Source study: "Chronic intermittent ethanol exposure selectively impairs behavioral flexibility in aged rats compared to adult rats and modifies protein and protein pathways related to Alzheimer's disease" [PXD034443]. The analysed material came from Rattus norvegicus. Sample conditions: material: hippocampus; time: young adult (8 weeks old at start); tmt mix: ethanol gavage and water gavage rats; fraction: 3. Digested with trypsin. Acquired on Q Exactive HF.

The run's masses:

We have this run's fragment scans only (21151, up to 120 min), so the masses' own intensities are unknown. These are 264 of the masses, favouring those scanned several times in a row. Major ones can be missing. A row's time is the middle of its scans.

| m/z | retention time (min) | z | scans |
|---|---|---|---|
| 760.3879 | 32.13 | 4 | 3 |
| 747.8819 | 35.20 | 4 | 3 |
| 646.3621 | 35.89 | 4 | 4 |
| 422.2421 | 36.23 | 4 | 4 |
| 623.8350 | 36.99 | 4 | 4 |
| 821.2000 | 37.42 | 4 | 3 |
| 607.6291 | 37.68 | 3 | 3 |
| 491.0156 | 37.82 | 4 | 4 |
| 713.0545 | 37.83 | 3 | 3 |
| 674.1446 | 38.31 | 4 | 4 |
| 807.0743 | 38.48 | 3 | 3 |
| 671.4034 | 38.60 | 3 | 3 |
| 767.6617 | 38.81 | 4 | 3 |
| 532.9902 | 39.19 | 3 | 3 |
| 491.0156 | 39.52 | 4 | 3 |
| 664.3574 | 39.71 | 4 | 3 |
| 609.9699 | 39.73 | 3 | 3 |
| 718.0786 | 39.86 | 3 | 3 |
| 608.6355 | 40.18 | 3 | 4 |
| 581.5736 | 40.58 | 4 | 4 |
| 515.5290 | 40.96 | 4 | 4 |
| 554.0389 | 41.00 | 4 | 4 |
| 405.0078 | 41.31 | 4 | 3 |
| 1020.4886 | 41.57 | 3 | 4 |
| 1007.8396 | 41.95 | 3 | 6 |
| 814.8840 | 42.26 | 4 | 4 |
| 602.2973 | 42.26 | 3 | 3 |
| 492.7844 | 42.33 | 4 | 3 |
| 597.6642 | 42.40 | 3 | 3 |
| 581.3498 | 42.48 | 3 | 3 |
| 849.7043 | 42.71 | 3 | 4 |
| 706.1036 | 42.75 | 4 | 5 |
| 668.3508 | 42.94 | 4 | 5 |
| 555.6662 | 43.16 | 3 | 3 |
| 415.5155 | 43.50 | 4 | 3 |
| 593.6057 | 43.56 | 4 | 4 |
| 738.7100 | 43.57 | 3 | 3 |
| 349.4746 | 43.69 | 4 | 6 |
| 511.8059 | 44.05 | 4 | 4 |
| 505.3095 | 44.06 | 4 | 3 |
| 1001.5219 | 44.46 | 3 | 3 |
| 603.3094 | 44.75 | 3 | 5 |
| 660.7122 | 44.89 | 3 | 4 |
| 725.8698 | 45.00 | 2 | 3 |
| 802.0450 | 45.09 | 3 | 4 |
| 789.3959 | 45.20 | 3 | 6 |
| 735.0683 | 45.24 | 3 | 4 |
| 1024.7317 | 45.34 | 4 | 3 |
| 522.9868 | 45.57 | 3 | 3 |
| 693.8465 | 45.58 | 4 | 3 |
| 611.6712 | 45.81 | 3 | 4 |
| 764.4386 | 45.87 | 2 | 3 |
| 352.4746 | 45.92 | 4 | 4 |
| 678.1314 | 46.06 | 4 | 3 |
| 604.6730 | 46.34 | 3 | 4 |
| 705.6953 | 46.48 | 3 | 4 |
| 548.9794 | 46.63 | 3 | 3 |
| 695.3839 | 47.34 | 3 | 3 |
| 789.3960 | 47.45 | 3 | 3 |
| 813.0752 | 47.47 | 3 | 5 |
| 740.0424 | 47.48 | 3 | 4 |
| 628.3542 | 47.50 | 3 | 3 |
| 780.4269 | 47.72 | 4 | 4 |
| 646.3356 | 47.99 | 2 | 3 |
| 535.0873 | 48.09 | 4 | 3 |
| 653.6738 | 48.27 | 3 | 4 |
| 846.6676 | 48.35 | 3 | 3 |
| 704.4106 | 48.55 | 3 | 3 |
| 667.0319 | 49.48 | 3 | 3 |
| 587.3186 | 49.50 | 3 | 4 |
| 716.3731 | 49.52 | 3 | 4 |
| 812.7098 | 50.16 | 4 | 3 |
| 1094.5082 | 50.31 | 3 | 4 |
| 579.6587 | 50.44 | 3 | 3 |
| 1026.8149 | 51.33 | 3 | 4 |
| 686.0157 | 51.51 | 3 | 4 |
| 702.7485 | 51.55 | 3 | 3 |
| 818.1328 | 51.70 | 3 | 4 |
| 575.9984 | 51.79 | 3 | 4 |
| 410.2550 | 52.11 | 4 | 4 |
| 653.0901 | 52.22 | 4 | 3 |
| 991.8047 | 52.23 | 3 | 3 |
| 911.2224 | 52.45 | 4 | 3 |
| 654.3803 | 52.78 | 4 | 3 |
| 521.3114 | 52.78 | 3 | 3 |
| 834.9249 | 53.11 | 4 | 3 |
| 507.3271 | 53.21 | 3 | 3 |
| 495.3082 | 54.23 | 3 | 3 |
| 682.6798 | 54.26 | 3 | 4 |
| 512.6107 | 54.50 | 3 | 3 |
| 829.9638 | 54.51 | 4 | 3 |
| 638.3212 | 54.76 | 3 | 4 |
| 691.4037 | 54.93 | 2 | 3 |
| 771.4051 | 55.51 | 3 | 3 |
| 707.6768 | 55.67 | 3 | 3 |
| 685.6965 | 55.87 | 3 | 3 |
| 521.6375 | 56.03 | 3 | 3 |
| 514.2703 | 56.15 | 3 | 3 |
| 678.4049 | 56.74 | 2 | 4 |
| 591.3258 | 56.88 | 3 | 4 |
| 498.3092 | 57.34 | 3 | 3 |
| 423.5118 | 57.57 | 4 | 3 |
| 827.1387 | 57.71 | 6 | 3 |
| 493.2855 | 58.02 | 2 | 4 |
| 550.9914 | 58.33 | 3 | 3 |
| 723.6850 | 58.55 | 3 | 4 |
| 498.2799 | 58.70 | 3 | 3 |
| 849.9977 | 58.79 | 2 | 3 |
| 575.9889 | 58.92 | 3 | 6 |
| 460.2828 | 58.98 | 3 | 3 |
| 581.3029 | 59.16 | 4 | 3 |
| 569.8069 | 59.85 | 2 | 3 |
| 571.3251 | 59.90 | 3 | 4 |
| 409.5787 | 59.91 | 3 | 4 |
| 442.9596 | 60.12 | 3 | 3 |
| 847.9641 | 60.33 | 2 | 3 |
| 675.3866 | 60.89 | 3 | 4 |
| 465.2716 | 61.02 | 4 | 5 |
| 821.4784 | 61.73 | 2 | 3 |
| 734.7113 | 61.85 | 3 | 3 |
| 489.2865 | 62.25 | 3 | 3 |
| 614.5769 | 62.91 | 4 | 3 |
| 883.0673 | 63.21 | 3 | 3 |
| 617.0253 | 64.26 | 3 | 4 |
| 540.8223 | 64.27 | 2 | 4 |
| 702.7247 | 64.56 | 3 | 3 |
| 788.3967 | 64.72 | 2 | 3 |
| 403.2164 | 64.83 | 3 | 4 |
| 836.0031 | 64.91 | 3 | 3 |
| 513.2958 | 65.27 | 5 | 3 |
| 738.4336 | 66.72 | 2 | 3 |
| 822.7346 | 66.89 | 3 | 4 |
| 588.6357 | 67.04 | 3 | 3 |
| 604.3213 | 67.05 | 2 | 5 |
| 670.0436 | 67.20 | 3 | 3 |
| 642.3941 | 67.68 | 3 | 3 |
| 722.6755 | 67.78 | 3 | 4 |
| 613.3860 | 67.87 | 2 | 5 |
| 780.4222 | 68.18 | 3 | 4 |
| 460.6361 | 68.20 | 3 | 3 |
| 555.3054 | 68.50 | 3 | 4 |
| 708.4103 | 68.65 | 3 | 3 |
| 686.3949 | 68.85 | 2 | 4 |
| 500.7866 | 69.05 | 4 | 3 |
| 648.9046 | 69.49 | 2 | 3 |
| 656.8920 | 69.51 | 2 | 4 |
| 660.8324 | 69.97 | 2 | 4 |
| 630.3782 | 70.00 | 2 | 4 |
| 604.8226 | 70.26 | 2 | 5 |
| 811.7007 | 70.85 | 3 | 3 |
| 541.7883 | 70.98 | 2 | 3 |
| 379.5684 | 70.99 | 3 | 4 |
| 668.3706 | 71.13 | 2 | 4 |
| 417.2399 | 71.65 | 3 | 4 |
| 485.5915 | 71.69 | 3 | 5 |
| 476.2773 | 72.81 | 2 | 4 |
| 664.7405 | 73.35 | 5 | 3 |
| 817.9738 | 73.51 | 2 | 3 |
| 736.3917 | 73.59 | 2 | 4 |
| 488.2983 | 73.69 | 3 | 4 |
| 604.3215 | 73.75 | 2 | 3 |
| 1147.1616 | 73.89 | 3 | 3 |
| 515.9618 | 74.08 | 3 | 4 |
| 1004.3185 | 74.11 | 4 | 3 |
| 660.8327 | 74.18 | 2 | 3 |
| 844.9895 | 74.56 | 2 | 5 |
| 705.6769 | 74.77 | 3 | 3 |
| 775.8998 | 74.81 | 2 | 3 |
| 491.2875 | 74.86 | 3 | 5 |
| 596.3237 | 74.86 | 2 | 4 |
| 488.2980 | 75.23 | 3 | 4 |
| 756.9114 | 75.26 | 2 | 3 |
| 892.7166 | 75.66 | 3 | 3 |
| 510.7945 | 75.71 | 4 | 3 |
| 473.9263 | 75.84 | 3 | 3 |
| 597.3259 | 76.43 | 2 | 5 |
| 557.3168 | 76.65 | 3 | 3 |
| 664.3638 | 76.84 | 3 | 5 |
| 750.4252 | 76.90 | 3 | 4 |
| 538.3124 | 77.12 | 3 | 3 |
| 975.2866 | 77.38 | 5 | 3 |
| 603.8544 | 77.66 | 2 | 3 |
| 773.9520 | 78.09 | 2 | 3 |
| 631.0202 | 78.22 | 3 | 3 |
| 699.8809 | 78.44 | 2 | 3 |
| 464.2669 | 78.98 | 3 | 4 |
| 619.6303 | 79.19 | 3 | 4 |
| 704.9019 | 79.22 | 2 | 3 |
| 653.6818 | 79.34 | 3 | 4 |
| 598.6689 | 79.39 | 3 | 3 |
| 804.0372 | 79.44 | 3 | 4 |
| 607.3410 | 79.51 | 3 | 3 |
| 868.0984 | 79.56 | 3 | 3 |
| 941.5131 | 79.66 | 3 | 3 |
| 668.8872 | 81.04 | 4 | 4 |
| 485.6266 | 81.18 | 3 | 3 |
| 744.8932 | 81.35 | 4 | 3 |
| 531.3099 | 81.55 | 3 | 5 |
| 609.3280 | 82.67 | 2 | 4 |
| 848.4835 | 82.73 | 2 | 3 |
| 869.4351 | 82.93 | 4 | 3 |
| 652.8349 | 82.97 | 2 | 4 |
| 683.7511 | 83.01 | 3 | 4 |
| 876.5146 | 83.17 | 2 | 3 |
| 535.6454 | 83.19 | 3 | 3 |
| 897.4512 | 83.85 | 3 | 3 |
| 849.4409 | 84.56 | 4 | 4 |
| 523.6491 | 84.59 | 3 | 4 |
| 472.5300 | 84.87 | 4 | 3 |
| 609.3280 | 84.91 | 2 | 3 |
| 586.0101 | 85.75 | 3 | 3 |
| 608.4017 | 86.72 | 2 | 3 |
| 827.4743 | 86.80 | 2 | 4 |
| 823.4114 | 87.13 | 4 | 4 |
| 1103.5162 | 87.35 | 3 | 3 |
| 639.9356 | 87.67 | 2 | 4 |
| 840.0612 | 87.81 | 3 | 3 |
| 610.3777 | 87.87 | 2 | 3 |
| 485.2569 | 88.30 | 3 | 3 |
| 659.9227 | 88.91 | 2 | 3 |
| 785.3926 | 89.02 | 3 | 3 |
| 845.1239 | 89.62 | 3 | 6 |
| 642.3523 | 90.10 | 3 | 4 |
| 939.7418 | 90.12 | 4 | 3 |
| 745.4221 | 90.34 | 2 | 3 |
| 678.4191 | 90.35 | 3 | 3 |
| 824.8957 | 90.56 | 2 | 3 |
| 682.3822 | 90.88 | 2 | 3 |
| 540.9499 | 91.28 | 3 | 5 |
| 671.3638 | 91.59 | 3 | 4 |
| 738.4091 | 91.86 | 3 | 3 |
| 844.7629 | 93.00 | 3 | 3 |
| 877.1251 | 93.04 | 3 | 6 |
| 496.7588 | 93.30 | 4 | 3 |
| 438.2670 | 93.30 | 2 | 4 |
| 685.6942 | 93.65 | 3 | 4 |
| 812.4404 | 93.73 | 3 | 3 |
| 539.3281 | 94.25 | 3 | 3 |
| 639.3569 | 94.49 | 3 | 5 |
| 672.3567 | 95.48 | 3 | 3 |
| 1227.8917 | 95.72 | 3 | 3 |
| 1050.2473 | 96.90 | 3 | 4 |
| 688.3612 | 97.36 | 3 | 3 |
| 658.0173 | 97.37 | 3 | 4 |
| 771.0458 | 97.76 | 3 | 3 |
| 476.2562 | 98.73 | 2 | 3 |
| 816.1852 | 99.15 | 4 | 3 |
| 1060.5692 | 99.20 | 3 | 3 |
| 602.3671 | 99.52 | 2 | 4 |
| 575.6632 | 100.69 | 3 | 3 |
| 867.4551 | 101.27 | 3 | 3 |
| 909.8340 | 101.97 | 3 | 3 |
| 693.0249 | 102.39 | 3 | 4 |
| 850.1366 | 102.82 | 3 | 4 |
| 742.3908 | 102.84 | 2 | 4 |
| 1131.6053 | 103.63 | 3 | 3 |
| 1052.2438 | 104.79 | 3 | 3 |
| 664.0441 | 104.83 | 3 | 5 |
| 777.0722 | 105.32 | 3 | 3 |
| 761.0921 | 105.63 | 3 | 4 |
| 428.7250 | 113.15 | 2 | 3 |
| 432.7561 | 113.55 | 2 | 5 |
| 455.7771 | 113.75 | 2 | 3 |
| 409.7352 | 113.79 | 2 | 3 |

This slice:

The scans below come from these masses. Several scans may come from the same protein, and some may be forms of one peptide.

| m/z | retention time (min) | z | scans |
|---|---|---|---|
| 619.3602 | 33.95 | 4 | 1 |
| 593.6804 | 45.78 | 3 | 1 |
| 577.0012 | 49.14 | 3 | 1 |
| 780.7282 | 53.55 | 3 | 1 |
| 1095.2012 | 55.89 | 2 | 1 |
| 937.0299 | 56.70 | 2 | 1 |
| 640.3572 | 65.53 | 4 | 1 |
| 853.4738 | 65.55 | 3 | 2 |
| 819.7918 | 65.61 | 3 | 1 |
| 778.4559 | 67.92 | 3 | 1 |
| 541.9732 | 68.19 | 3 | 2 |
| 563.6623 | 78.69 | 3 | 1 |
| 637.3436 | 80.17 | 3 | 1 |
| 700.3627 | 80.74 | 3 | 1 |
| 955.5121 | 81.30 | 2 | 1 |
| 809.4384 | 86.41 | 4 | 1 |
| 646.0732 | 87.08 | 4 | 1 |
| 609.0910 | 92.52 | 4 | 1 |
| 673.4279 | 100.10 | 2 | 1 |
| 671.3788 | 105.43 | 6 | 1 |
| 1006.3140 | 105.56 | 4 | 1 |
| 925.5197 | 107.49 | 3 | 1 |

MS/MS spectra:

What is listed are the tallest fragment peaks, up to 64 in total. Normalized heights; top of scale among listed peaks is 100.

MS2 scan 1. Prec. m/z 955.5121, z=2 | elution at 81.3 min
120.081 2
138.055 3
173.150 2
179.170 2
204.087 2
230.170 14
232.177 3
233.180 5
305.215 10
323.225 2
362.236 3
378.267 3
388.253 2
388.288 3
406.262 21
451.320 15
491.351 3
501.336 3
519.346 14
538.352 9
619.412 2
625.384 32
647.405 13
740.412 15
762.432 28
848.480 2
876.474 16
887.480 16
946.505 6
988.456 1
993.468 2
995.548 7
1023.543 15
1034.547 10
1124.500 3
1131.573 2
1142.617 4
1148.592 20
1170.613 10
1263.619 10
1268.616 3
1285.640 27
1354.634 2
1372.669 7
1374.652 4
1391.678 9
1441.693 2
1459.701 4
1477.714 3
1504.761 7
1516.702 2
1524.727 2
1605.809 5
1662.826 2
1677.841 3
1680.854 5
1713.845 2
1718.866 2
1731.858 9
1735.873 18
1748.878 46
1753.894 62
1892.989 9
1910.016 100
Sequences that fit: {"[TMTpro]-TIQN[Deamidated]NFFDSSK[TMTpro]": 0.99}
From: Synaptojanin-1 (Synj1, Q62910)
Assigned peaks:
- imm(F), 120.08
- cleaved tag, 305.22
- a1, 378.27
- b1, 406.26
- y1, 451.32
- a2, 491.35
- b2-H2O, 501.34
- b2, 519.35
- y2, 538.35
- a3, 619.41
- y3, 625.38
- b3, 647.41
- y4, 740.41
- b4, 762.43
- a5, 848.48
- b5, 876.47
- y5, 887.48
- prec-H2O++, 946.51
- a6, 995.55
- b6, 1023.54
- y6, 1034.55
- y7-NH3, 1131.57
- a7, 1142.62
- y7, 1148.59
- b7, 1170.61
- y8, 1263.62
- b8-NH3, 1268.62
- b8, 1285.64
- b9, 1372.67
- y9-NH3, 1374.65
- y9, 1391.68
- b10-H2O, 1441.69
- b10, 1459.70
- y10, 1504.76
- prec, 1910.02

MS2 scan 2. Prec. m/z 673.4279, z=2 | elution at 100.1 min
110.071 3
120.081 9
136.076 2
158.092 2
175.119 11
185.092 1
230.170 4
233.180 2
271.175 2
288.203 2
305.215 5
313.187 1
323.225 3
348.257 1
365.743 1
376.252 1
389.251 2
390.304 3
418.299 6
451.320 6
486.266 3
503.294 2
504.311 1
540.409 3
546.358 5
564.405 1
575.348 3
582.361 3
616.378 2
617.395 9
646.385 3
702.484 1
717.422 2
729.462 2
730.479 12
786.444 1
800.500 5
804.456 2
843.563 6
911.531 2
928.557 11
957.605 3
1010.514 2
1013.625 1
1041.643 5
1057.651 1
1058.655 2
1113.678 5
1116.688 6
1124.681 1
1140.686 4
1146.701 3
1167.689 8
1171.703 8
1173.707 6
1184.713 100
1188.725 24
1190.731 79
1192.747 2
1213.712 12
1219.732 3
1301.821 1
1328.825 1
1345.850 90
Sequences that fit: {"[TMTpro]-LQALLNTLR": 0.99}
From: Janus kinase and microtubule interacting protein 3 (Jakmip3, A0A0G2K400)
Assigned peaks:
- y1-NH3, 158.09
- y1, 175.12
- y2-NH3, 271.18
- y2, 288.20
- cleaved tag, 305.22
- y3, 389.25
- a1, 390.30
- b1, 418.30
- y4-NH3, 486.27
- y4, 503.29
- b2, 546.36
- y5, 616.38
- b3, 617.40
- a4, 702.48
- y6, 729.46
- b4, 730.48
- y7, 800.50
- b5, 843.56
- y8-NH3, 911.53
- y8, 928.56
- b6, 957.61
- b7, 1058.66
- prec, 1345.85

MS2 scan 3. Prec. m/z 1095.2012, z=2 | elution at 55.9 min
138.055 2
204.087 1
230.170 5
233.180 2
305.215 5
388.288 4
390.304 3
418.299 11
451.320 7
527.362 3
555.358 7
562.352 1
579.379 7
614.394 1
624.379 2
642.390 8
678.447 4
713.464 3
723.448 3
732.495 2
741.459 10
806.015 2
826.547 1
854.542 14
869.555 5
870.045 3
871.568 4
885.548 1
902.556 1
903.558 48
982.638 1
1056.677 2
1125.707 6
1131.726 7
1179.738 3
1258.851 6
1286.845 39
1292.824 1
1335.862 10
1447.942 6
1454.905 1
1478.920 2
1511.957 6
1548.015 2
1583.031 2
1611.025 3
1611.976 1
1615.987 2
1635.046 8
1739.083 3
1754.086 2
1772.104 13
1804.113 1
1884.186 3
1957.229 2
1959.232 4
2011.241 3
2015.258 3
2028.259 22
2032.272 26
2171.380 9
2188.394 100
Sequences that fit: {"[TMTpro]-LHSVLK[TMTpro]PQVQK[TMTpro]": 0.99}
From: Synaptojanin-1 (Synj1, Q62910)
Assigned peaks:
- cleaved tag, 305.22
- a1, 390.30
- b1, 418.30
- y1, 451.32
- a2, 527.36
- b2, 555.36
- y2-NH3, 562.35
- y2, 579.38
- a3, 614.39
- b3-H2O, 624.38
- b3, 642.39
- y3, 678.45
- a4, 713.46
- b4-H2O, 723.45
- internal SVLK[TMTpro], 732.50
- b4, 741.46
- b9++, 806.02
- a5, 826.55
- b5, 854.54
- b10++, 870.05
- y5, 903.56
- a6, 1258.85
- b6, 1286.85
- y6, 1335.86
- b8, 1511.96
- y8, 1548.02
- a9, 1583.03
- b9, 1611.03
- y9, 1635.05
- b10, 1739.08
- y10-H2O, 1754.09
- y10, 1772.10

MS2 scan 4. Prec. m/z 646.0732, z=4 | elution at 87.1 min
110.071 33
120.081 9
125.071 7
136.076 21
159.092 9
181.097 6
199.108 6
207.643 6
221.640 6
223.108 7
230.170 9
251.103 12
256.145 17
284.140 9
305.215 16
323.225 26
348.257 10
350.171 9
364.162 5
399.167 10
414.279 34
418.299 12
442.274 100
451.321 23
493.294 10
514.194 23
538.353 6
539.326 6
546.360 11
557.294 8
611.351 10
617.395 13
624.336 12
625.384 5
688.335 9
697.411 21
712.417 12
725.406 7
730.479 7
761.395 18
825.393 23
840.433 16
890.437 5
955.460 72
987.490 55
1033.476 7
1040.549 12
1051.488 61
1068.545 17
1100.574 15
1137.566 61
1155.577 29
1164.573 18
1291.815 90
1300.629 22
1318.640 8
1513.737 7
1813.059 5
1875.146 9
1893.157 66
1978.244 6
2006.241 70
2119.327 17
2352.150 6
Sequences that fit: no confident match

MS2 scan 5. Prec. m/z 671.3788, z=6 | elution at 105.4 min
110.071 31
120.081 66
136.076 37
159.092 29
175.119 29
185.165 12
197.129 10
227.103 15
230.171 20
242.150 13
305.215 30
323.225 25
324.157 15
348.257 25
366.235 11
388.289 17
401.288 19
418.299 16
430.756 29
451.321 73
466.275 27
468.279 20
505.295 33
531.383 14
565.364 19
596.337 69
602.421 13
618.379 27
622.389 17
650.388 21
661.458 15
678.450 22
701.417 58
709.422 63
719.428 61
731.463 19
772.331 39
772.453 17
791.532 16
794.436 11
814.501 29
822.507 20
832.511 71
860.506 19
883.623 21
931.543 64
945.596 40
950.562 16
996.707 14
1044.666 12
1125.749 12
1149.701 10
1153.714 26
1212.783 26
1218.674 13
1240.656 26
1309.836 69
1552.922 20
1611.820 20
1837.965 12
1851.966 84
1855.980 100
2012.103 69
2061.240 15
Sequences that fit: {"[TMTpro]-AEITLLVQGQEPPEFWDVLGGEPSEIK[TMTpro]K[TMTpro] at M+1": 0.90}
From: Protein flightless-1 homolog (Flii, Q5RKI5)
Assigned peaks:
- imm(F), 120.08
- imm(W), 159.09
- cleaved tag, 305.22
- internal EPP, 324.16
- a1, 348.26
- y1, 451.32
- b2, 505.30
- b3, 618.38
- b4-H2O, 701.42
- b4, 719.43
- internal PPEFWD, 772.33
- b5-H2O, 814.50
- b5, 832.51
- y2, 883.62
- y12-H2O++, 931.54
- b6, 945.60
- y3, 996.71
- b7, 1044.67
- y4, 1125.75
- y5, 1212.78
- y6, 1309.84
- y9, 1552.92

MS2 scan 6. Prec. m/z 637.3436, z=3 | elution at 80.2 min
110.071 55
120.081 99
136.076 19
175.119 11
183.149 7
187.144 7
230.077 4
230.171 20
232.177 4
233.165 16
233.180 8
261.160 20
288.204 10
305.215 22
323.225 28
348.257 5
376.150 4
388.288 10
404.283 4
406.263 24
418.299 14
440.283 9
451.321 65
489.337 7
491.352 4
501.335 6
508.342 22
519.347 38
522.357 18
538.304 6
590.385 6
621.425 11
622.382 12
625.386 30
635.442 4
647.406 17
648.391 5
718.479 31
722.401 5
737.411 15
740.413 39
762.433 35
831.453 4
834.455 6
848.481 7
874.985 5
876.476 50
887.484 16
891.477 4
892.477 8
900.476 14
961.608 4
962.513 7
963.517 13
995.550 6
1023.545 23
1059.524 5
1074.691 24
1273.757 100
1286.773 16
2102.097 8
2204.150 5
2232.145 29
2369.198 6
Same neutral mass as scan 1, at another charge. Shared peaks include that scan's b3, b4, b5, b6, y1, y3, y4 and y5.
Sequences that fit: {"[TMTpro]-TIQN[Deamidated]NFFDSSK[TMTpro]": 0.95}
From: Synaptojanin-1 (Synj1, Q62910)
Assigned peaks:
- imm(F), 120.08
- cleaved tag, 305.22
- b1, 406.26
- y1, 451.32
- a2, 491.35
- b2-H2O, 501.34
- b2, 519.35
- y3, 625.39
- b3, 647.41
- y4-H2O, 722.40
- y4, 740.41
- b4, 762.43
- a5, 848.48
- b5, 876.48
- y5, 887.48
- a6, 995.55
- b6, 1023.55

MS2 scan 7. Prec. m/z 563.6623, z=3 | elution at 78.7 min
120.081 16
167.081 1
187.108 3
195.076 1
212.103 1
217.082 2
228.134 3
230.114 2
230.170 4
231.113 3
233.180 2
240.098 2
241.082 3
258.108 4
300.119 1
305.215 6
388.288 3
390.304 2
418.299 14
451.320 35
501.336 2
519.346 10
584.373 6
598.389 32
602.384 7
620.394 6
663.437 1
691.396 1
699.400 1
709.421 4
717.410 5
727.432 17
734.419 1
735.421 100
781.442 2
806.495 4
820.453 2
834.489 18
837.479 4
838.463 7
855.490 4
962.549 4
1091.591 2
Sequences that fit: {"[TMTpro]-LTTDVQEFK[TMTpro]": 0.99}
From: Mitochondrial potassium channel ATP-binding subunit (Abcb8, Q5RKI8)
Assigned peaks:
- imm(F), 120.08
- internal TD, 217.08
- internal VQ, 228.13
- internal QE-CO, 230.11
- internal QE-H2O, 240.10
- internal QE, 258.11
- cleaved tag, 305.22
- a1, 390.30
- b1, 418.30
- y1, 451.32
- b2-H2O, 501.34
- b2, 519.35
- y2, 598.39
- b3-H2O, 602.38
- b3, 620.39
- y3-H2O, 709.42
- b4-H2O, 717.41
- y3, 727.43
- b4, 735.42
- a5, 806.50
- b5, 834.49
- y4-H2O, 837.48
- y4-NH3, 838.46
- y4, 855.49
- b6, 962.55
- b7, 1091.59

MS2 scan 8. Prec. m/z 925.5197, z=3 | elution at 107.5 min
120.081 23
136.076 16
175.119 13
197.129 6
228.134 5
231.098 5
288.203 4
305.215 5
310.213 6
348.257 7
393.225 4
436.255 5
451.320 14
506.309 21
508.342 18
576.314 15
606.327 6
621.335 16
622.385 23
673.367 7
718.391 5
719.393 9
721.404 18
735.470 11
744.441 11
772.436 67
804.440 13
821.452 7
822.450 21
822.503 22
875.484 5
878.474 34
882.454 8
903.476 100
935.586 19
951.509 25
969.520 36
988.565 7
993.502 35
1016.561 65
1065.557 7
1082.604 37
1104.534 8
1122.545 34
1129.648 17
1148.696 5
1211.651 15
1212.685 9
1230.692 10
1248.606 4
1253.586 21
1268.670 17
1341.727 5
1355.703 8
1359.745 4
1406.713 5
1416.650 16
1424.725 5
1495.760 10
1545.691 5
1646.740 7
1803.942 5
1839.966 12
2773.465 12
Sequences that fit: {"[TMTpro]-MWVTFLEGSSALNVLSLNGK[TMTpro]": 0.99}
From: Synaptojanin-1 (Synj1, Q62910)
Assigned peaks:
- imm(F), 120.08
- cleaved tag, 305.22
- b1, 436.26
- y1, 451.32
- y2, 508.34
- y3, 622.39
- b3, 721.40
- y4, 735.47
- b4-H2O, 804.44
- b4, 822.45
- y5, 822.50
- y6, 935.59
- b5-H2O, 951.51
- b5, 969.52
- b6, 1082.60
- y8, 1148.70
- b7, 1211.65
- b8, 1268.67
- b9, 1355.70
- b10-H2O, 1424.73
- b11-H2O, 1495.76
- b14, 1839.97

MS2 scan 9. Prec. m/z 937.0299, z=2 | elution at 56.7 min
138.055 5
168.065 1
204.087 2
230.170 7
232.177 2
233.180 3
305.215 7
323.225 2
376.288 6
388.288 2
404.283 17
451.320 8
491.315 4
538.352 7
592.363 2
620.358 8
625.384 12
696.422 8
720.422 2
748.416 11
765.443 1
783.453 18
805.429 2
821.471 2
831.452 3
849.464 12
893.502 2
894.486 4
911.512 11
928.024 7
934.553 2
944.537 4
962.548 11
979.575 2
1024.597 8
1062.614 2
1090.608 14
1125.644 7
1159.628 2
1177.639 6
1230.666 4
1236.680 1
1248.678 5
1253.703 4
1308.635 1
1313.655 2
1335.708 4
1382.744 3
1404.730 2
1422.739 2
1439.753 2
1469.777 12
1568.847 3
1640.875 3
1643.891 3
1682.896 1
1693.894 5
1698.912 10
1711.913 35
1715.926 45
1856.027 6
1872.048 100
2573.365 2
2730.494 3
Sequences that fit: {"[TMTpro]-VSEQTLQSASSK[TMTpro]": 0.99}
From: Synaptojanin-1 (Synj1, Q62910)
Assigned peaks:
- cleaved tag, 305.22
- a1, 376.29
- b1, 404.28
- y1, 451.32
- b2, 491.32
- y2, 538.35
- a3, 592.36
- b3, 620.36
- y3, 625.38
- y4, 696.42
- a4, 720.42
- b4, 748.42
- y5-H2O, 765.44
- y5, 783.45
- a5, 821.47
- b5-H2O, 831.45
- b5, 849.46
- y6-H2O, 893.50
- y6-NH3, 894.49
- y6, 911.51
- prec-H2O++, 928.02
- a6, 934.55
- b6-H2O, 944.54
- b6, 962.55
- y7, 1024.60
- a7, 1062.61
- b7, 1090.61
- y8, 1125.64
- b8-H2O, 1159.63
- b8, 1177.64
- b9-H2O, 1230.67
- y9-NH3, 1236.68
- b9, 1248.68
- y9, 1253.70
- b10, 1335.71
- y10, 1382.74
- b11-H2O, 1404.73
- b11, 1422.74
- y11, 1469.78

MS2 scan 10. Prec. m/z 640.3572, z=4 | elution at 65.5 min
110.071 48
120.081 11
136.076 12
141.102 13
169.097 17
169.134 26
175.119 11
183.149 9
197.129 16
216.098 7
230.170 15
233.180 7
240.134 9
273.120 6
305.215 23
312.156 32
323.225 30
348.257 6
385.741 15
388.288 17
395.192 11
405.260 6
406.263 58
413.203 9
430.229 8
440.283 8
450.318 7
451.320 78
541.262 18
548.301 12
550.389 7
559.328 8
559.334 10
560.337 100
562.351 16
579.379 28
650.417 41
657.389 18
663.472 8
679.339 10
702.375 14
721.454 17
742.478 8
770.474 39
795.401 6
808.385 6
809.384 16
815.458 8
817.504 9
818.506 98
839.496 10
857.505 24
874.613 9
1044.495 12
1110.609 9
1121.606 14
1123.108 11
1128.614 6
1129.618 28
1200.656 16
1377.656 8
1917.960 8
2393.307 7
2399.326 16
Sequences that fit: {"[TMTpro]-TPGPLSSQGAPVDTQPAAQK[TMTpro]": 0.99}
From: Synaptojanin-1 (Synj1, Q62910)
Assigned peaks:
- internal AP-CO, 141.10
- internal AP, 169.10
- internal PV-CO, 169.13
- internal PV, 197.13
- internal SQ, 216.10
- internal PAA, 240.13
- internal SQG, 273.12
- cleaved tag, 305.22
- internal PVD, 312.16
- b1, 406.26
- internal PVDT, 413.20
- y1, 451.32
- internal PVDTQ, 541.26
- b3, 560.34
- y2-NH3, 562.35
- y2, 579.38
- y3, 650.42
- b4, 657.39
- y4, 721.45
- a5, 742.48
- b5, 770.47
- y5, 818.51
- b6-H2O, 839.50
- b6, 857.51
- b9, 1129.62
- b10, 1200.66

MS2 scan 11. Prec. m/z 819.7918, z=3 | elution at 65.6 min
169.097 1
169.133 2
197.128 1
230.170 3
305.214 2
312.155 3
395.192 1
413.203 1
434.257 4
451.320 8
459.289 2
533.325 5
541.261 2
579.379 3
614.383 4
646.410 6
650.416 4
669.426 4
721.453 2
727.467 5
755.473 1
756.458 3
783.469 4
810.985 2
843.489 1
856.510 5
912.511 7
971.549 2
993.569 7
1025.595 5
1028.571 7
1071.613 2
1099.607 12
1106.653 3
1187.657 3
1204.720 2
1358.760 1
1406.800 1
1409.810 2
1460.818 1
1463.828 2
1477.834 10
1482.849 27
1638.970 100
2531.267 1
Compared with scan 10, the neutral mass is about 101.05 Da lighter. Recurring here: scan 10's y1, y2, y3 and y4. Moved by the same mass: scan 10's b3 to 459.29 (b2 here), b5 to 669.43 (b4 here), b6 to 756.46 (b5 here), b9 to 1028.57 (b8 here), b10 to 1099.61 (b9 here).
Sequences that fit: {"[TMTpro]-PGPLSSQGAPVDTQPAAQK[TMTpro]": 0.99}
From: Synaptojanin-1 (Synj1, Q62910)
Assigned peaks:
- cleaved tag, 305.21
- y1, 451.32
- b2, 459.29
- y2, 579.38
- y3, 650.42
- b4, 669.43
- y4, 721.45
- b5, 756.46
- b6, 843.49
- b7, 971.55
- b8, 1028.57
- a9, 1071.61
- b9, 1099.61
- y10, 1358.76

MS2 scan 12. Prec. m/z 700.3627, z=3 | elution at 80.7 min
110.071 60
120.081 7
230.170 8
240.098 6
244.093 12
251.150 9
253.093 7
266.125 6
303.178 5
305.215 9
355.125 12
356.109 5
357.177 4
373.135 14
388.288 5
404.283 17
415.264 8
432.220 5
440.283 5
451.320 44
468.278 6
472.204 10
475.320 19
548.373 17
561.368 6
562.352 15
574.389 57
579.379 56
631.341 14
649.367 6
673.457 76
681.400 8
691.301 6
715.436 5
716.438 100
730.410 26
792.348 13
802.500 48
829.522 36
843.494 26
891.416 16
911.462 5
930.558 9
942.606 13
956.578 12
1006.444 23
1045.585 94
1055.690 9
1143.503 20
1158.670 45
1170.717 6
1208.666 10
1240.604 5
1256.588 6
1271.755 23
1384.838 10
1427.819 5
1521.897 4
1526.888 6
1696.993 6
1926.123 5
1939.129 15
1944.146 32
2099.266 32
Sequences that fit: {"[TMTpro]-YYVLLHDVTSGDEQR": 0.99}
From: Trafficking protein particle complex subunit 8 (Trappc8, F1M9W9)
Assigned peaks:
- imm(H), 110.07
- y2, 303.18
- cleaved tag, 305.22
- internal DEQ-H2O, 355.13
- internal DEQ, 373.14
- y3, 432.22
- a1, 440.28
- b1, 468.28
- b2, 631.34
- y6, 691.30
- b3, 730.41
- y7, 792.35
- b4, 843.49
- y8, 891.42
- b5, 956.58
- y9, 1006.44
- y10, 1143.50
- b7, 1208.67
- y11, 1256.59
Another precursor seems to contribute: [TMTpro]-VAVVEQDLIIHQK[TMTpro], charge 3, m/z 700.76; its peaks: y1 451.32, b2 475.32, b3 574.39, y2 579.38, b4 673.46, y3 716.44, b5 802.50, y4 829.52, b6 930.56, y5 942.61, b7 1045.59, y6 1055.69, b8 1158.67, y7 1170.72, b9 1271.76, b10 1384.84, y9 1427.82, b11 1521.90, y10 1526.89, y12 1696.99

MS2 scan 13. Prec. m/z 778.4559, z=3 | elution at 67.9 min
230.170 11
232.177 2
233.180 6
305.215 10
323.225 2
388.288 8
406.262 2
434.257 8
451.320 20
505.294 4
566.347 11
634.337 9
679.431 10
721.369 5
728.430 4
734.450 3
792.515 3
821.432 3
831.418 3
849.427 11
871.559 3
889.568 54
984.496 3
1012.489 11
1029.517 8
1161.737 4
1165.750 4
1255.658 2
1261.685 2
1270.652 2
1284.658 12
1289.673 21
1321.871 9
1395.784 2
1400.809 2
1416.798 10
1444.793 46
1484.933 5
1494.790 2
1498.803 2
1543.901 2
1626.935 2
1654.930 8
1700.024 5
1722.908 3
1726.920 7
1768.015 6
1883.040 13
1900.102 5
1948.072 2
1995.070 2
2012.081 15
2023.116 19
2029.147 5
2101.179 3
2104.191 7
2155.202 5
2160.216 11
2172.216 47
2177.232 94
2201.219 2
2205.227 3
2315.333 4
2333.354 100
Sequences that fit: {"[TMTpro]-EAESQYK[TMTpro]PLLDK[TMTpro]": 0.99}
From: Janus kinase and microtubule interacting protein 3 (Jakmip3, A0A0G2K400)
Assigned peaks:
- cleaved tag, 305.22
- a1, 406.26
- b1, 434.26
- y1, 451.32
- b2, 505.29
- y2, 566.35
- b3, 634.34
- y3, 679.43
- b4, 721.37
- y7-NH3++, 734.45
- y4, 792.52
- a5, 821.43
- b5-H2O, 831.42
- b5, 849.43
- y5-H2O, 871.56
- y5, 889.57
- a6, 984.50
- b6, 1012.49
- y6, 1321.87
- a7, 1416.80
- b7, 1444.79
- y7, 1484.93
- a9, 1626.94
- b9, 1654.93
- y9, 1700.02
- b10, 1768.02
- b11, 1883.04
- y11, 1900.10
- prec, 2333.35

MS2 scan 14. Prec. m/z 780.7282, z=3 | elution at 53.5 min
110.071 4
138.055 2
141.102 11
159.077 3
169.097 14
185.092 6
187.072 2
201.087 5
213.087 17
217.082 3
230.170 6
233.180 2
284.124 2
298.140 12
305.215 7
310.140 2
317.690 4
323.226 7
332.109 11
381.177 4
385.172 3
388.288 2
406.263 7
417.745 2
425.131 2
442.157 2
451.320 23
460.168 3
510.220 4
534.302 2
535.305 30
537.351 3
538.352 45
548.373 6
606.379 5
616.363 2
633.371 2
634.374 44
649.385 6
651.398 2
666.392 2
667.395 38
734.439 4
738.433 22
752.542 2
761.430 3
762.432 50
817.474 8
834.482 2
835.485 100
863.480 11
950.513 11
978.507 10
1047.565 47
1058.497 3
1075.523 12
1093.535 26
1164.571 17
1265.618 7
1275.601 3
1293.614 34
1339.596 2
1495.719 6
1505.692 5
Sequences that fit: {"[TMTpro]-TEVQTDDAEPDPAESK[TMTpro]": 0.99}
From: Histone lysine acetyltransferase CREBBP (Crebbp, Q6JHU9)
Assigned peaks:
- internal PA-CO, 141.10
- internal DA-CO, 159.08
- internal PA, 169.10
- internal PD-CO, 185.09
- internal DA, 187.07
- internal AE, 201.09
- internal PD, 213.09
- internal TD, 217.08
- internal DPA, 284.12
- internal AEP, 298.14
- cleaved tag, 305.22
- internal PDP, 310.14
- internal TDD, 332.11
- internal PDPA, 381.18
- internal PAES, 385.17
- b1, 406.26
- y1, 451.32
- internal QTDD, 460.17
- internal PDPAE, 510.22
- b2, 535.31
- y2, 538.35
- a3, 606.38
- b3-H2O, 616.36
- b3, 634.37
- y3-H2O, 649.39
- y3, 667.40
- a4, 734.44
- y4, 738.43
- b4, 762.43
- y5-H2O, 817.47
- y5, 835.49
- b5, 863.48
- y6, 950.51
- b6, 978.51
- y7, 1047.57
- b7-H2O, 1075.52
- b7, 1093.54
- b8, 1164.57
- a9, 1265.62
- b9-H2O, 1275.60
- b9, 1293.61
- b11, 1505.69

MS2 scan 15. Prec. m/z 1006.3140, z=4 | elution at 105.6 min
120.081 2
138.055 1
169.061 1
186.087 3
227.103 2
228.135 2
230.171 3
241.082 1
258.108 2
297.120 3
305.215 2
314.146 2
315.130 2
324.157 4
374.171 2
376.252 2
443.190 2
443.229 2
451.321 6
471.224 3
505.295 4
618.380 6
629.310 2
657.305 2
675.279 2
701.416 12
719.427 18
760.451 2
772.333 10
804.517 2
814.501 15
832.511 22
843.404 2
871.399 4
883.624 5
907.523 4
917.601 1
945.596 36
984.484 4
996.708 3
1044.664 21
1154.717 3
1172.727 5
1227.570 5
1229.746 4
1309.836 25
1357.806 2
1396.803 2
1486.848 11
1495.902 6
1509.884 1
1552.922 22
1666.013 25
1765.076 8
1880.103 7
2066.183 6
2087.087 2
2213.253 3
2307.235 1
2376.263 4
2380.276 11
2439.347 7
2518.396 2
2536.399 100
Sequences that fit: {"[TMTpro]-AEITLLVQGQEPPEFWDVLGGEPSEIK[TMTpro]K[TMTpro]": 0.99}
From: Protein flightless-1 homolog (Flii, Q5RKI5)
Assigned peaks:
- imm(F), 120.08
- internal QG, 186.09
- internal EP, 227.10
- internal VQ, 228.14
- internal QE, 258.11
- internal GQE-H2O, 297.12
- cleaved tag, 305.22
- internal QGQ, 314.15
- internal GQE, 315.13
- internal EPP, 324.16
- internal PEF, 374.17
- b1, 376.25
- internal QGQE, 443.19
- y1, 451.32
- internal PPEF, 471.22
- b2, 505.30
- b3, 618.38
- internal PPEFW, 657.31
- internal PEFWD, 675.28
- b4-H2O, 701.42
- b4, 719.43
- internal PPEFWD, 772.33
- a5, 804.52
- b5-H2O, 814.50
- b5, 832.51
- y2, 883.62
- a6, 917.60
- b6, 945.60
- y3, 996.71
- b7, 1044.66
- b8-H2O, 1154.72
- b8, 1172.73
- b9, 1229.75
- y6, 1309.84
- b10, 1357.81
- b11, 1486.85
- y8, 1495.90
- y9, 1552.92
- y10, 1666.01
- y11, 1765.08
- y12, 1880.10
- y13, 2066.18
- y14, 2213.25
- y16, 2439.35
- y17-H2O, 2518.40
- y17, 2536.40

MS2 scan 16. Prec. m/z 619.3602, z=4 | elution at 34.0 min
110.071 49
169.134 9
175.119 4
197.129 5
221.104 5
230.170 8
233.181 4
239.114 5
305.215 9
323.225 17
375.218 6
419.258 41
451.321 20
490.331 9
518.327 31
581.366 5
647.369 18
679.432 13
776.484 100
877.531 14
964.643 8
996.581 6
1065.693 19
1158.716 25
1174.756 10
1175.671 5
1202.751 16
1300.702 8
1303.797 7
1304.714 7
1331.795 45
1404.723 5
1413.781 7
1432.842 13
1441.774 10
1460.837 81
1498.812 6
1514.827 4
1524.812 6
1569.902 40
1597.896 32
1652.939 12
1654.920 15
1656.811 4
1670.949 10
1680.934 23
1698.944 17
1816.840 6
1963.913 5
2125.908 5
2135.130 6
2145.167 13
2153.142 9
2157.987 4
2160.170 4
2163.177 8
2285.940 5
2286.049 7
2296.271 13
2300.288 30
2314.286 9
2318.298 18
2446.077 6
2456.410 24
Sequences that fit: {"[TMTpro]-K[TMTpro]AGVTHEEHTPVEK[TMTpro]": 0.99}
From: Chimaerin (Chn2, A6K0U4)
Assigned peaks:
- imm(H), 110.07
- internal PV-CO, 169.13
- internal PV, 197.13
- internal TH-H2O, 221.10
- internal TH, 239.11
- cleaved tag, 305.22
- y1, 451.32
- y3, 679.43
- y4, 776.48
- y5, 877.53
- b4, 964.64
- y6-H2O, 996.58
- b5, 1065.69
- a6, 1174.76
- b6, 1202.75
- a7, 1303.80
- b7, 1331.80
- a8, 1432.84
- b8, 1460.84
- a9, 1569.90
- b9, 1597.90
- a10, 1670.95
- b10-H2O, 1680.93
- b10, 1698.94

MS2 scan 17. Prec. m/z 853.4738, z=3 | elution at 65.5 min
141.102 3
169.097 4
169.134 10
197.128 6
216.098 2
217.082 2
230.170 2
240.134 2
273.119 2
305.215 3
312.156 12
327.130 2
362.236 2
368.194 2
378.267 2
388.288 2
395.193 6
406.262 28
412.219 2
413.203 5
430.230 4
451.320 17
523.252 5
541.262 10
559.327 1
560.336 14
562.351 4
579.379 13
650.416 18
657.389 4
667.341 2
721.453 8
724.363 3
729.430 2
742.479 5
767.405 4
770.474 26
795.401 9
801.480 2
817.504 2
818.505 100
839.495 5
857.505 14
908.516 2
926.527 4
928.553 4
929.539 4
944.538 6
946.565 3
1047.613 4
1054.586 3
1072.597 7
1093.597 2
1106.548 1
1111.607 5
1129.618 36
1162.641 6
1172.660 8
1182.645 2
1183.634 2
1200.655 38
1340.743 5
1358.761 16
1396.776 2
Same neutral mass as scan 10, in a different charge state and at about the same time. Recurring here: scan 10's b6, b9, b10, y1, y2, y3, y4 and y5.
Sequences that fit: {"[TMTpro]-TPGPLSSQGAPVDTQPAAQK[TMTpro]": 0.99}
From: Synaptojanin-1 (Synj1, Q62910)
Assigned peaks:
- internal AP-CO, 141.10
- internal AP, 169.10
- internal PV-CO, 169.13
- internal PV, 197.13
- internal SQ, 216.10
- internal DT, 217.08
- internal PAA, 240.13
- internal SQG, 273.12
- cleaved tag, 305.22
- internal PVD, 312.16
- internal QPAA, 368.19
- a1, 378.27
- b1, 406.26
- internal PVDT, 413.20
- y1, 451.32
- internal PVDTQ, 541.26
- b3, 560.34
- y2-NH3, 562.35
- y2, 579.38
- y3, 650.42
- b4, 657.39
- y4, 721.45
- a5, 742.48
- b5, 770.47
- y5-NH3, 801.48
- y5, 818.51
- b6-H2O, 839.50
- b6, 857.51
- b7-H2O, 926.53
- y6-NH3, 929.54
- b7, 944.54
- y6, 946.57
- y7, 1047.61
- b8-H2O, 1054.59
- b8, 1072.60
- b9-H2O, 1111.61
- b9, 1129.62
- y8, 1162.64
- a10, 1172.66
- b10-H2O, 1182.65
- b10-NH3, 1183.63
- b10, 1200.66
- y10-H2O, 1340.74
- y10, 1358.76
- b12, 1396.78

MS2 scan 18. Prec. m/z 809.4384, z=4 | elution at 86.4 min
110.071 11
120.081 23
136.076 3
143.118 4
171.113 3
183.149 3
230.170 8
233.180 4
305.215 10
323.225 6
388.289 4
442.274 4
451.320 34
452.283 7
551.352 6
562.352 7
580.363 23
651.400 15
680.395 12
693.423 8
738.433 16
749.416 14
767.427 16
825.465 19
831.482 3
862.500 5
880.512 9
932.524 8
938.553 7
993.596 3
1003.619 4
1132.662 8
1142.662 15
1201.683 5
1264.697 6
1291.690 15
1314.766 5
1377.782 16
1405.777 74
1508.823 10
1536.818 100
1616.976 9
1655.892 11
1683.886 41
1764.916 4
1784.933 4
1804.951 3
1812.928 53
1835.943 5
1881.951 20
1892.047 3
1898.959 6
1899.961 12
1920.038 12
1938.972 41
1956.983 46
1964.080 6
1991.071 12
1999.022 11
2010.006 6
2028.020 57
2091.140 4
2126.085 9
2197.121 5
Sequences that fit: {"[TMTpro]-HK[TMTpro]EEC[Carbamidomethyl]LMFESGAVAVLSSAEK[TMTpro]": 0.99}
From: Synaptojanin-1 (Synj1, Q62910)
Assigned peaks:
- imm(H), 110.07
- imm(F), 120.08
- internal AV-CO, 143.12
- internal AV, 171.11
- cleaved tag, 305.22
- b1, 442.27
- y1, 451.32
- y2-H2O, 562.35
- y2, 580.36
- y3, 651.40
- y4, 738.43
- y13-H2O++, 767.43
- y5, 825.47
- y6, 938.55
- b3, 1003.62
- b4, 1132.66
- a6, 1377.78
- b6, 1405.78
- a7, 1508.82
- b7, 1536.82
- a8, 1655.89
- b8, 1683.89
- a9, 1784.93
- b9, 1812.93
- b10-H2O, 1881.95
- b10, 1899.96
- b11-H2O, 1938.97
- b11, 1956.98
- b12-H2O, 2010.01
- b12, 2028.02

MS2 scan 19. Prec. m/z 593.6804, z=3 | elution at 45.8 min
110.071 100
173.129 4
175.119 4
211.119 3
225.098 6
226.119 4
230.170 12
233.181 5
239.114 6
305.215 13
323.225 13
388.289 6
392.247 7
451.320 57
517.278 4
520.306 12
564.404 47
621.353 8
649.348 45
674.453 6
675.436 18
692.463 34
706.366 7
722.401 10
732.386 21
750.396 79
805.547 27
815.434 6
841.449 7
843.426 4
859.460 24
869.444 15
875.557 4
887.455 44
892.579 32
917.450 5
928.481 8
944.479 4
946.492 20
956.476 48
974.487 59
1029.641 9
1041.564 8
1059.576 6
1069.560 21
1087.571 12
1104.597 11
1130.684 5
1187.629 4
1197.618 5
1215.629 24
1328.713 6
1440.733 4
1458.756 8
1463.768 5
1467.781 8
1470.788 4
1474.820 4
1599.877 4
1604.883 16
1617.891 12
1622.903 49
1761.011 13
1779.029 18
Sequences that fit: {"[TMTpro]-SQETHSLQLK[TMTpro]": 0.99}
From: Trafficking protein particle complex subunit 8 (Trappc8, F1M9W9)
Assigned peaks:
- imm(H), 110.07
- internal TH-CO, 211.12
- internal HS, 225.10
- internal TH, 239.11
- cleaved tag, 305.22
- b1, 392.25
- y1, 451.32
- b2, 520.31
- y2, 564.40
- a3, 621.35
- b3, 649.35
- y3-H2O, 674.45
- y3-NH3, 675.44
- y3, 692.46
- a4, 722.40
- b4-H2O, 732.39
- b4, 750.40
- y4, 805.55
- a5, 859.46
- b5-H2O, 869.44
- y5-NH3, 875.56
- b5, 887.46
- y5, 892.58
- a6, 946.49
- b6-H2O, 956.48
- b6, 974.49
- y6, 1029.64
- a7, 1059.58
- b7-H2O, 1069.56
- b7, 1087.57
- y7, 1130.68
- a8, 1187.63
- b8-H2O, 1197.62
- b8, 1215.63
- b9, 1328.71
- prec, 1779.03

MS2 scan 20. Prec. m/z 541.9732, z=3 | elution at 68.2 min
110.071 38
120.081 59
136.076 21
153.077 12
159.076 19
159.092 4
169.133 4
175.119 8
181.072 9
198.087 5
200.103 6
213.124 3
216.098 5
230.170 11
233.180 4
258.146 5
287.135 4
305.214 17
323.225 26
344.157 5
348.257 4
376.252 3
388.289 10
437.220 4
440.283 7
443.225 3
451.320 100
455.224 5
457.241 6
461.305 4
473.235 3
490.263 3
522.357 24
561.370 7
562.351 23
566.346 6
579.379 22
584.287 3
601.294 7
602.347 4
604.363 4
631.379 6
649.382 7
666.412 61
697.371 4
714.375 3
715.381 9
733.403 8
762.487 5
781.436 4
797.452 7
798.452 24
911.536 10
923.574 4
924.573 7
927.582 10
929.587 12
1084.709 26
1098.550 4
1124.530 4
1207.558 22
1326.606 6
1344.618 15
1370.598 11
Sequences that fit: {"SAVGSAQLLMSQK[TMTpro]": 0.99}
From: Disks large-associated protein 4 (Dlgap4, P97839) (or a close relative)
Assigned peaks:
- b2, 159.08
- internal GSA-H2O, 198.09
- internal GSA, 216.10
- b3, 258.15
- internal SAQ, 287.14
- cleaved tag, 305.21
- internal GSAQ, 344.16
- y1, 451.32
- b6-H2O, 455.22
- b6, 473.24
- y2-H2O, 561.37
- y2-NH3, 562.35
- y2, 579.38
- b7, 601.29
- y3-NH3, 649.38
- y3, 666.41
- b8, 714.38
- y4, 797.45

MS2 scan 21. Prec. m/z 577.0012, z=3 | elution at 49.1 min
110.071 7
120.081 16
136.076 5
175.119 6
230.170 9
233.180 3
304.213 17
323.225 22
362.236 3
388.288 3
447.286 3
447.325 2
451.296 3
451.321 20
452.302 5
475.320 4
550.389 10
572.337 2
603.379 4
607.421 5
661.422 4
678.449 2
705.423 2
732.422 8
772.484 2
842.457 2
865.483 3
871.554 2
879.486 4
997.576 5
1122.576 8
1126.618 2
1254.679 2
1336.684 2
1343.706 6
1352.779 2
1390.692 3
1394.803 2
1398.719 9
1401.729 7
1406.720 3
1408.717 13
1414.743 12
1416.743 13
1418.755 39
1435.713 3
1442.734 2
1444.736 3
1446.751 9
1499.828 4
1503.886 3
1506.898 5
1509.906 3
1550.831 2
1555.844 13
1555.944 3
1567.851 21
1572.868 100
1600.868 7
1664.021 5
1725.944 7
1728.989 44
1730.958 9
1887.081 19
Sequences that fit: {"[TMTpro]-GIQEFQDK[TMTpro]R": 0.99}
From: Synaptojanin-1 (Synj1, Q62910)
Assigned peaks:
- imm(F), 120.08
- y1, 175.12
- y2++, 304.21
- b1, 362.24
- a2, 447.33
- b2, 475.32
- b3, 603.38
- y2, 607.42
- y3-NH3, 705.42
- b4, 732.42
- b5, 879.49
- y5, 997.58
- b7, 1122.58
- y6, 1126.62
- y7, 1254.68
- prec, 1728.99

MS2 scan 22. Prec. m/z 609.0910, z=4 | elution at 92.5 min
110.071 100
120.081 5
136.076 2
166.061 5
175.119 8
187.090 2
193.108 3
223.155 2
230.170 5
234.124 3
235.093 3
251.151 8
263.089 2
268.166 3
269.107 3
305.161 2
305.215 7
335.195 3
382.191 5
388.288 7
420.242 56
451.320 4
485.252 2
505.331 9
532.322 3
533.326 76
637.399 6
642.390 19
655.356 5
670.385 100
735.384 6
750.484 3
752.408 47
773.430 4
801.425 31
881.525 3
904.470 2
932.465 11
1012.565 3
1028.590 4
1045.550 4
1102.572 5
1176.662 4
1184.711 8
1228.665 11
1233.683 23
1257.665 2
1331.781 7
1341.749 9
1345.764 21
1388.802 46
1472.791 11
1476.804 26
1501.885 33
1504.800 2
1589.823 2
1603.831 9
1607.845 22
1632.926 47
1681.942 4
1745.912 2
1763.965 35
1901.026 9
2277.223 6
Sequences that fit: {"[TMTpro]-DIHMMLGFK[TMTpro]PGLYFR": 0.99}
From: Sodium-dependent proline transporter (Slc6a7, P28573)
Assigned peaks:
- imm(H), 110.07
- imm(F), 120.08
- imm(Y), 136.08
- y1, 175.12
- internal IH-CO, 223.16
- internal MM-CO, 235.09
- internal IH, 251.15
- internal MM, 263.09
- internal PGL, 268.17
- internal HM, 269.11
- y2-NH3, 305.16
- cleaved tag, 305.22
- internal IHM, 382.19
- b1, 420.24
- y3, 485.25
- a2, 505.33
- b2, 533.33
- internal GFK[TMTpro], 637.40
- a3, 642.39
- y5, 655.36
- b3, 670.39
- y6-NH3, 735.38
- internal LGFK[TMTpro], 750.48
- y6, 752.41
- a4, 773.43
- b4, 801.43
- a5, 904.47
- b5, 932.47
- b6, 1045.55
- b7, 1102.57
- y7, 1184.71
- y8, 1331.78
- y9, 1388.80
- y10, 1501.89
- y11, 1632.93
- b9, 1681.94
- y12, 1763.97
- y13, 1901.03

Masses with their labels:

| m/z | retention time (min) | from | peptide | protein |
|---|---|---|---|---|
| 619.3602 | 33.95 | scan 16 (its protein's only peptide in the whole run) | [TMTpro]-K[TMTpro]AGVTHEEHTPVEK[TMTpro] | Chn2 (rests on one peptide) |
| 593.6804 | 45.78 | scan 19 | [TMTpro]-SQETHSLQLK[TMTpro] | Trappc8 |
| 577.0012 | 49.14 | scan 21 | [TMTpro]-GIQEFQDK[TMTpro]R | Synj1 |
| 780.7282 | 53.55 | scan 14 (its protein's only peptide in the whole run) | [TMTpro]-TEVQTDDAEPDPAESK[TMTpro] | Crebbp (rests on one peptide) |
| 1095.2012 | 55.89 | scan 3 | [TMTpro]-LHSVLK[TMTpro]PQVQK[TMTpro] | Synj1 |
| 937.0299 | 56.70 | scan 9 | [TMTpro]-VSEQTLQSASSK[TMTpro] | Synj1 |
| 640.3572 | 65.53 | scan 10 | [TMTpro]-TPGPLSSQGAPVDTQPAAQK[TMTpro] | Synj1 |
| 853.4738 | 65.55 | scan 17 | [TMTpro]-TPGPLSSQGAPVDTQPAAQK[TMTpro] | Synj1 |
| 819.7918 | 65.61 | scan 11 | [TMTpro]-PGPLSSQGAPVDTQPAAQK[TMTpro] | Synj1 |
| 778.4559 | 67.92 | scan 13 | [TMTpro]-EAESQYK[TMTpro]PLLDK[TMTpro] | Jakmip3 |
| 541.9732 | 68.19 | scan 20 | SAVGSAQLLMSQK[TMTpro] | Dlgap4 (or a close relative) |
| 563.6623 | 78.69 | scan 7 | [TMTpro]-LTTDVQEFK[TMTpro] | Abcb8 |
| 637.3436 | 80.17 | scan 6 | [TMTpro]-TIQN[Deamidated]NFFDSSK[TMTpro] | Synj1 |
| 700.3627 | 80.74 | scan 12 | [TMTpro]-YYVLLHDVTSGDEQR | Trappc8 |
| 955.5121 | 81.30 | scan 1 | [TMTpro]-TIQN[Deamidated]NFFDSSK[TMTpro] | Synj1 |
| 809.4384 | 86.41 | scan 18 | [TMTpro]-HK[TMTpro]EEC[Carbamidomethyl]LMFESGAVAVLSSAEK[TMTpro] | Synj1 |
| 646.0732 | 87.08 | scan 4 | unknown | - |
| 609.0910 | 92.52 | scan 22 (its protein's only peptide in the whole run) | [TMTpro]-DIHMMLGFK[TMTpro]PGLYFR | Slc6a7 (rests on one peptide) |
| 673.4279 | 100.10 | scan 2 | [TMTpro]-LQALLNTLR | Jakmip3 |
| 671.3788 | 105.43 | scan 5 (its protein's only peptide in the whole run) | [TMTpro]-AEITLLVQGQEPPEFWDVLGGEPSEIK[TMTpro]K[TMTpro] at M+1 | Flii (rests on one peptide) |
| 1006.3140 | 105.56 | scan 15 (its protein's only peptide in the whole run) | [TMTpro]-AEITLLVQGQEPPEFWDVLGGEPSEIK[TMTpro]K[TMTpro] | Flii (rests on one peptide) |
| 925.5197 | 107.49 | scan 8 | [TMTpro]-MWVTFLEGSSALNVLSLNGK[TMTpro] | Synj1 |

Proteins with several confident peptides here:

- Scans 1, 3, 6, 8, 9, 10, 11, 17, 18 and 21: 8 peptides of Synaptojanin-1 (Synj1, Q62910). These scans cover residues 26-46, 347-357, 462-472, 504-515, 570-578, 938-957 and 1075-1094 of its 1574 residues.
- Scans 2 and 13: 2 peptides of Janus kinase and microtubule interacting protein 3 (Jakmip3, A0A0G2K400). These scans cover residues 116-124 and 329-340 of its 837 residues.
- Scans 12 and 19: 2 peptides of Trafficking protein particle complex subunit 8 (Trappc8, F1M9W9). These scans cover residues 192-206 and 1387-1396 of its 1440 residues.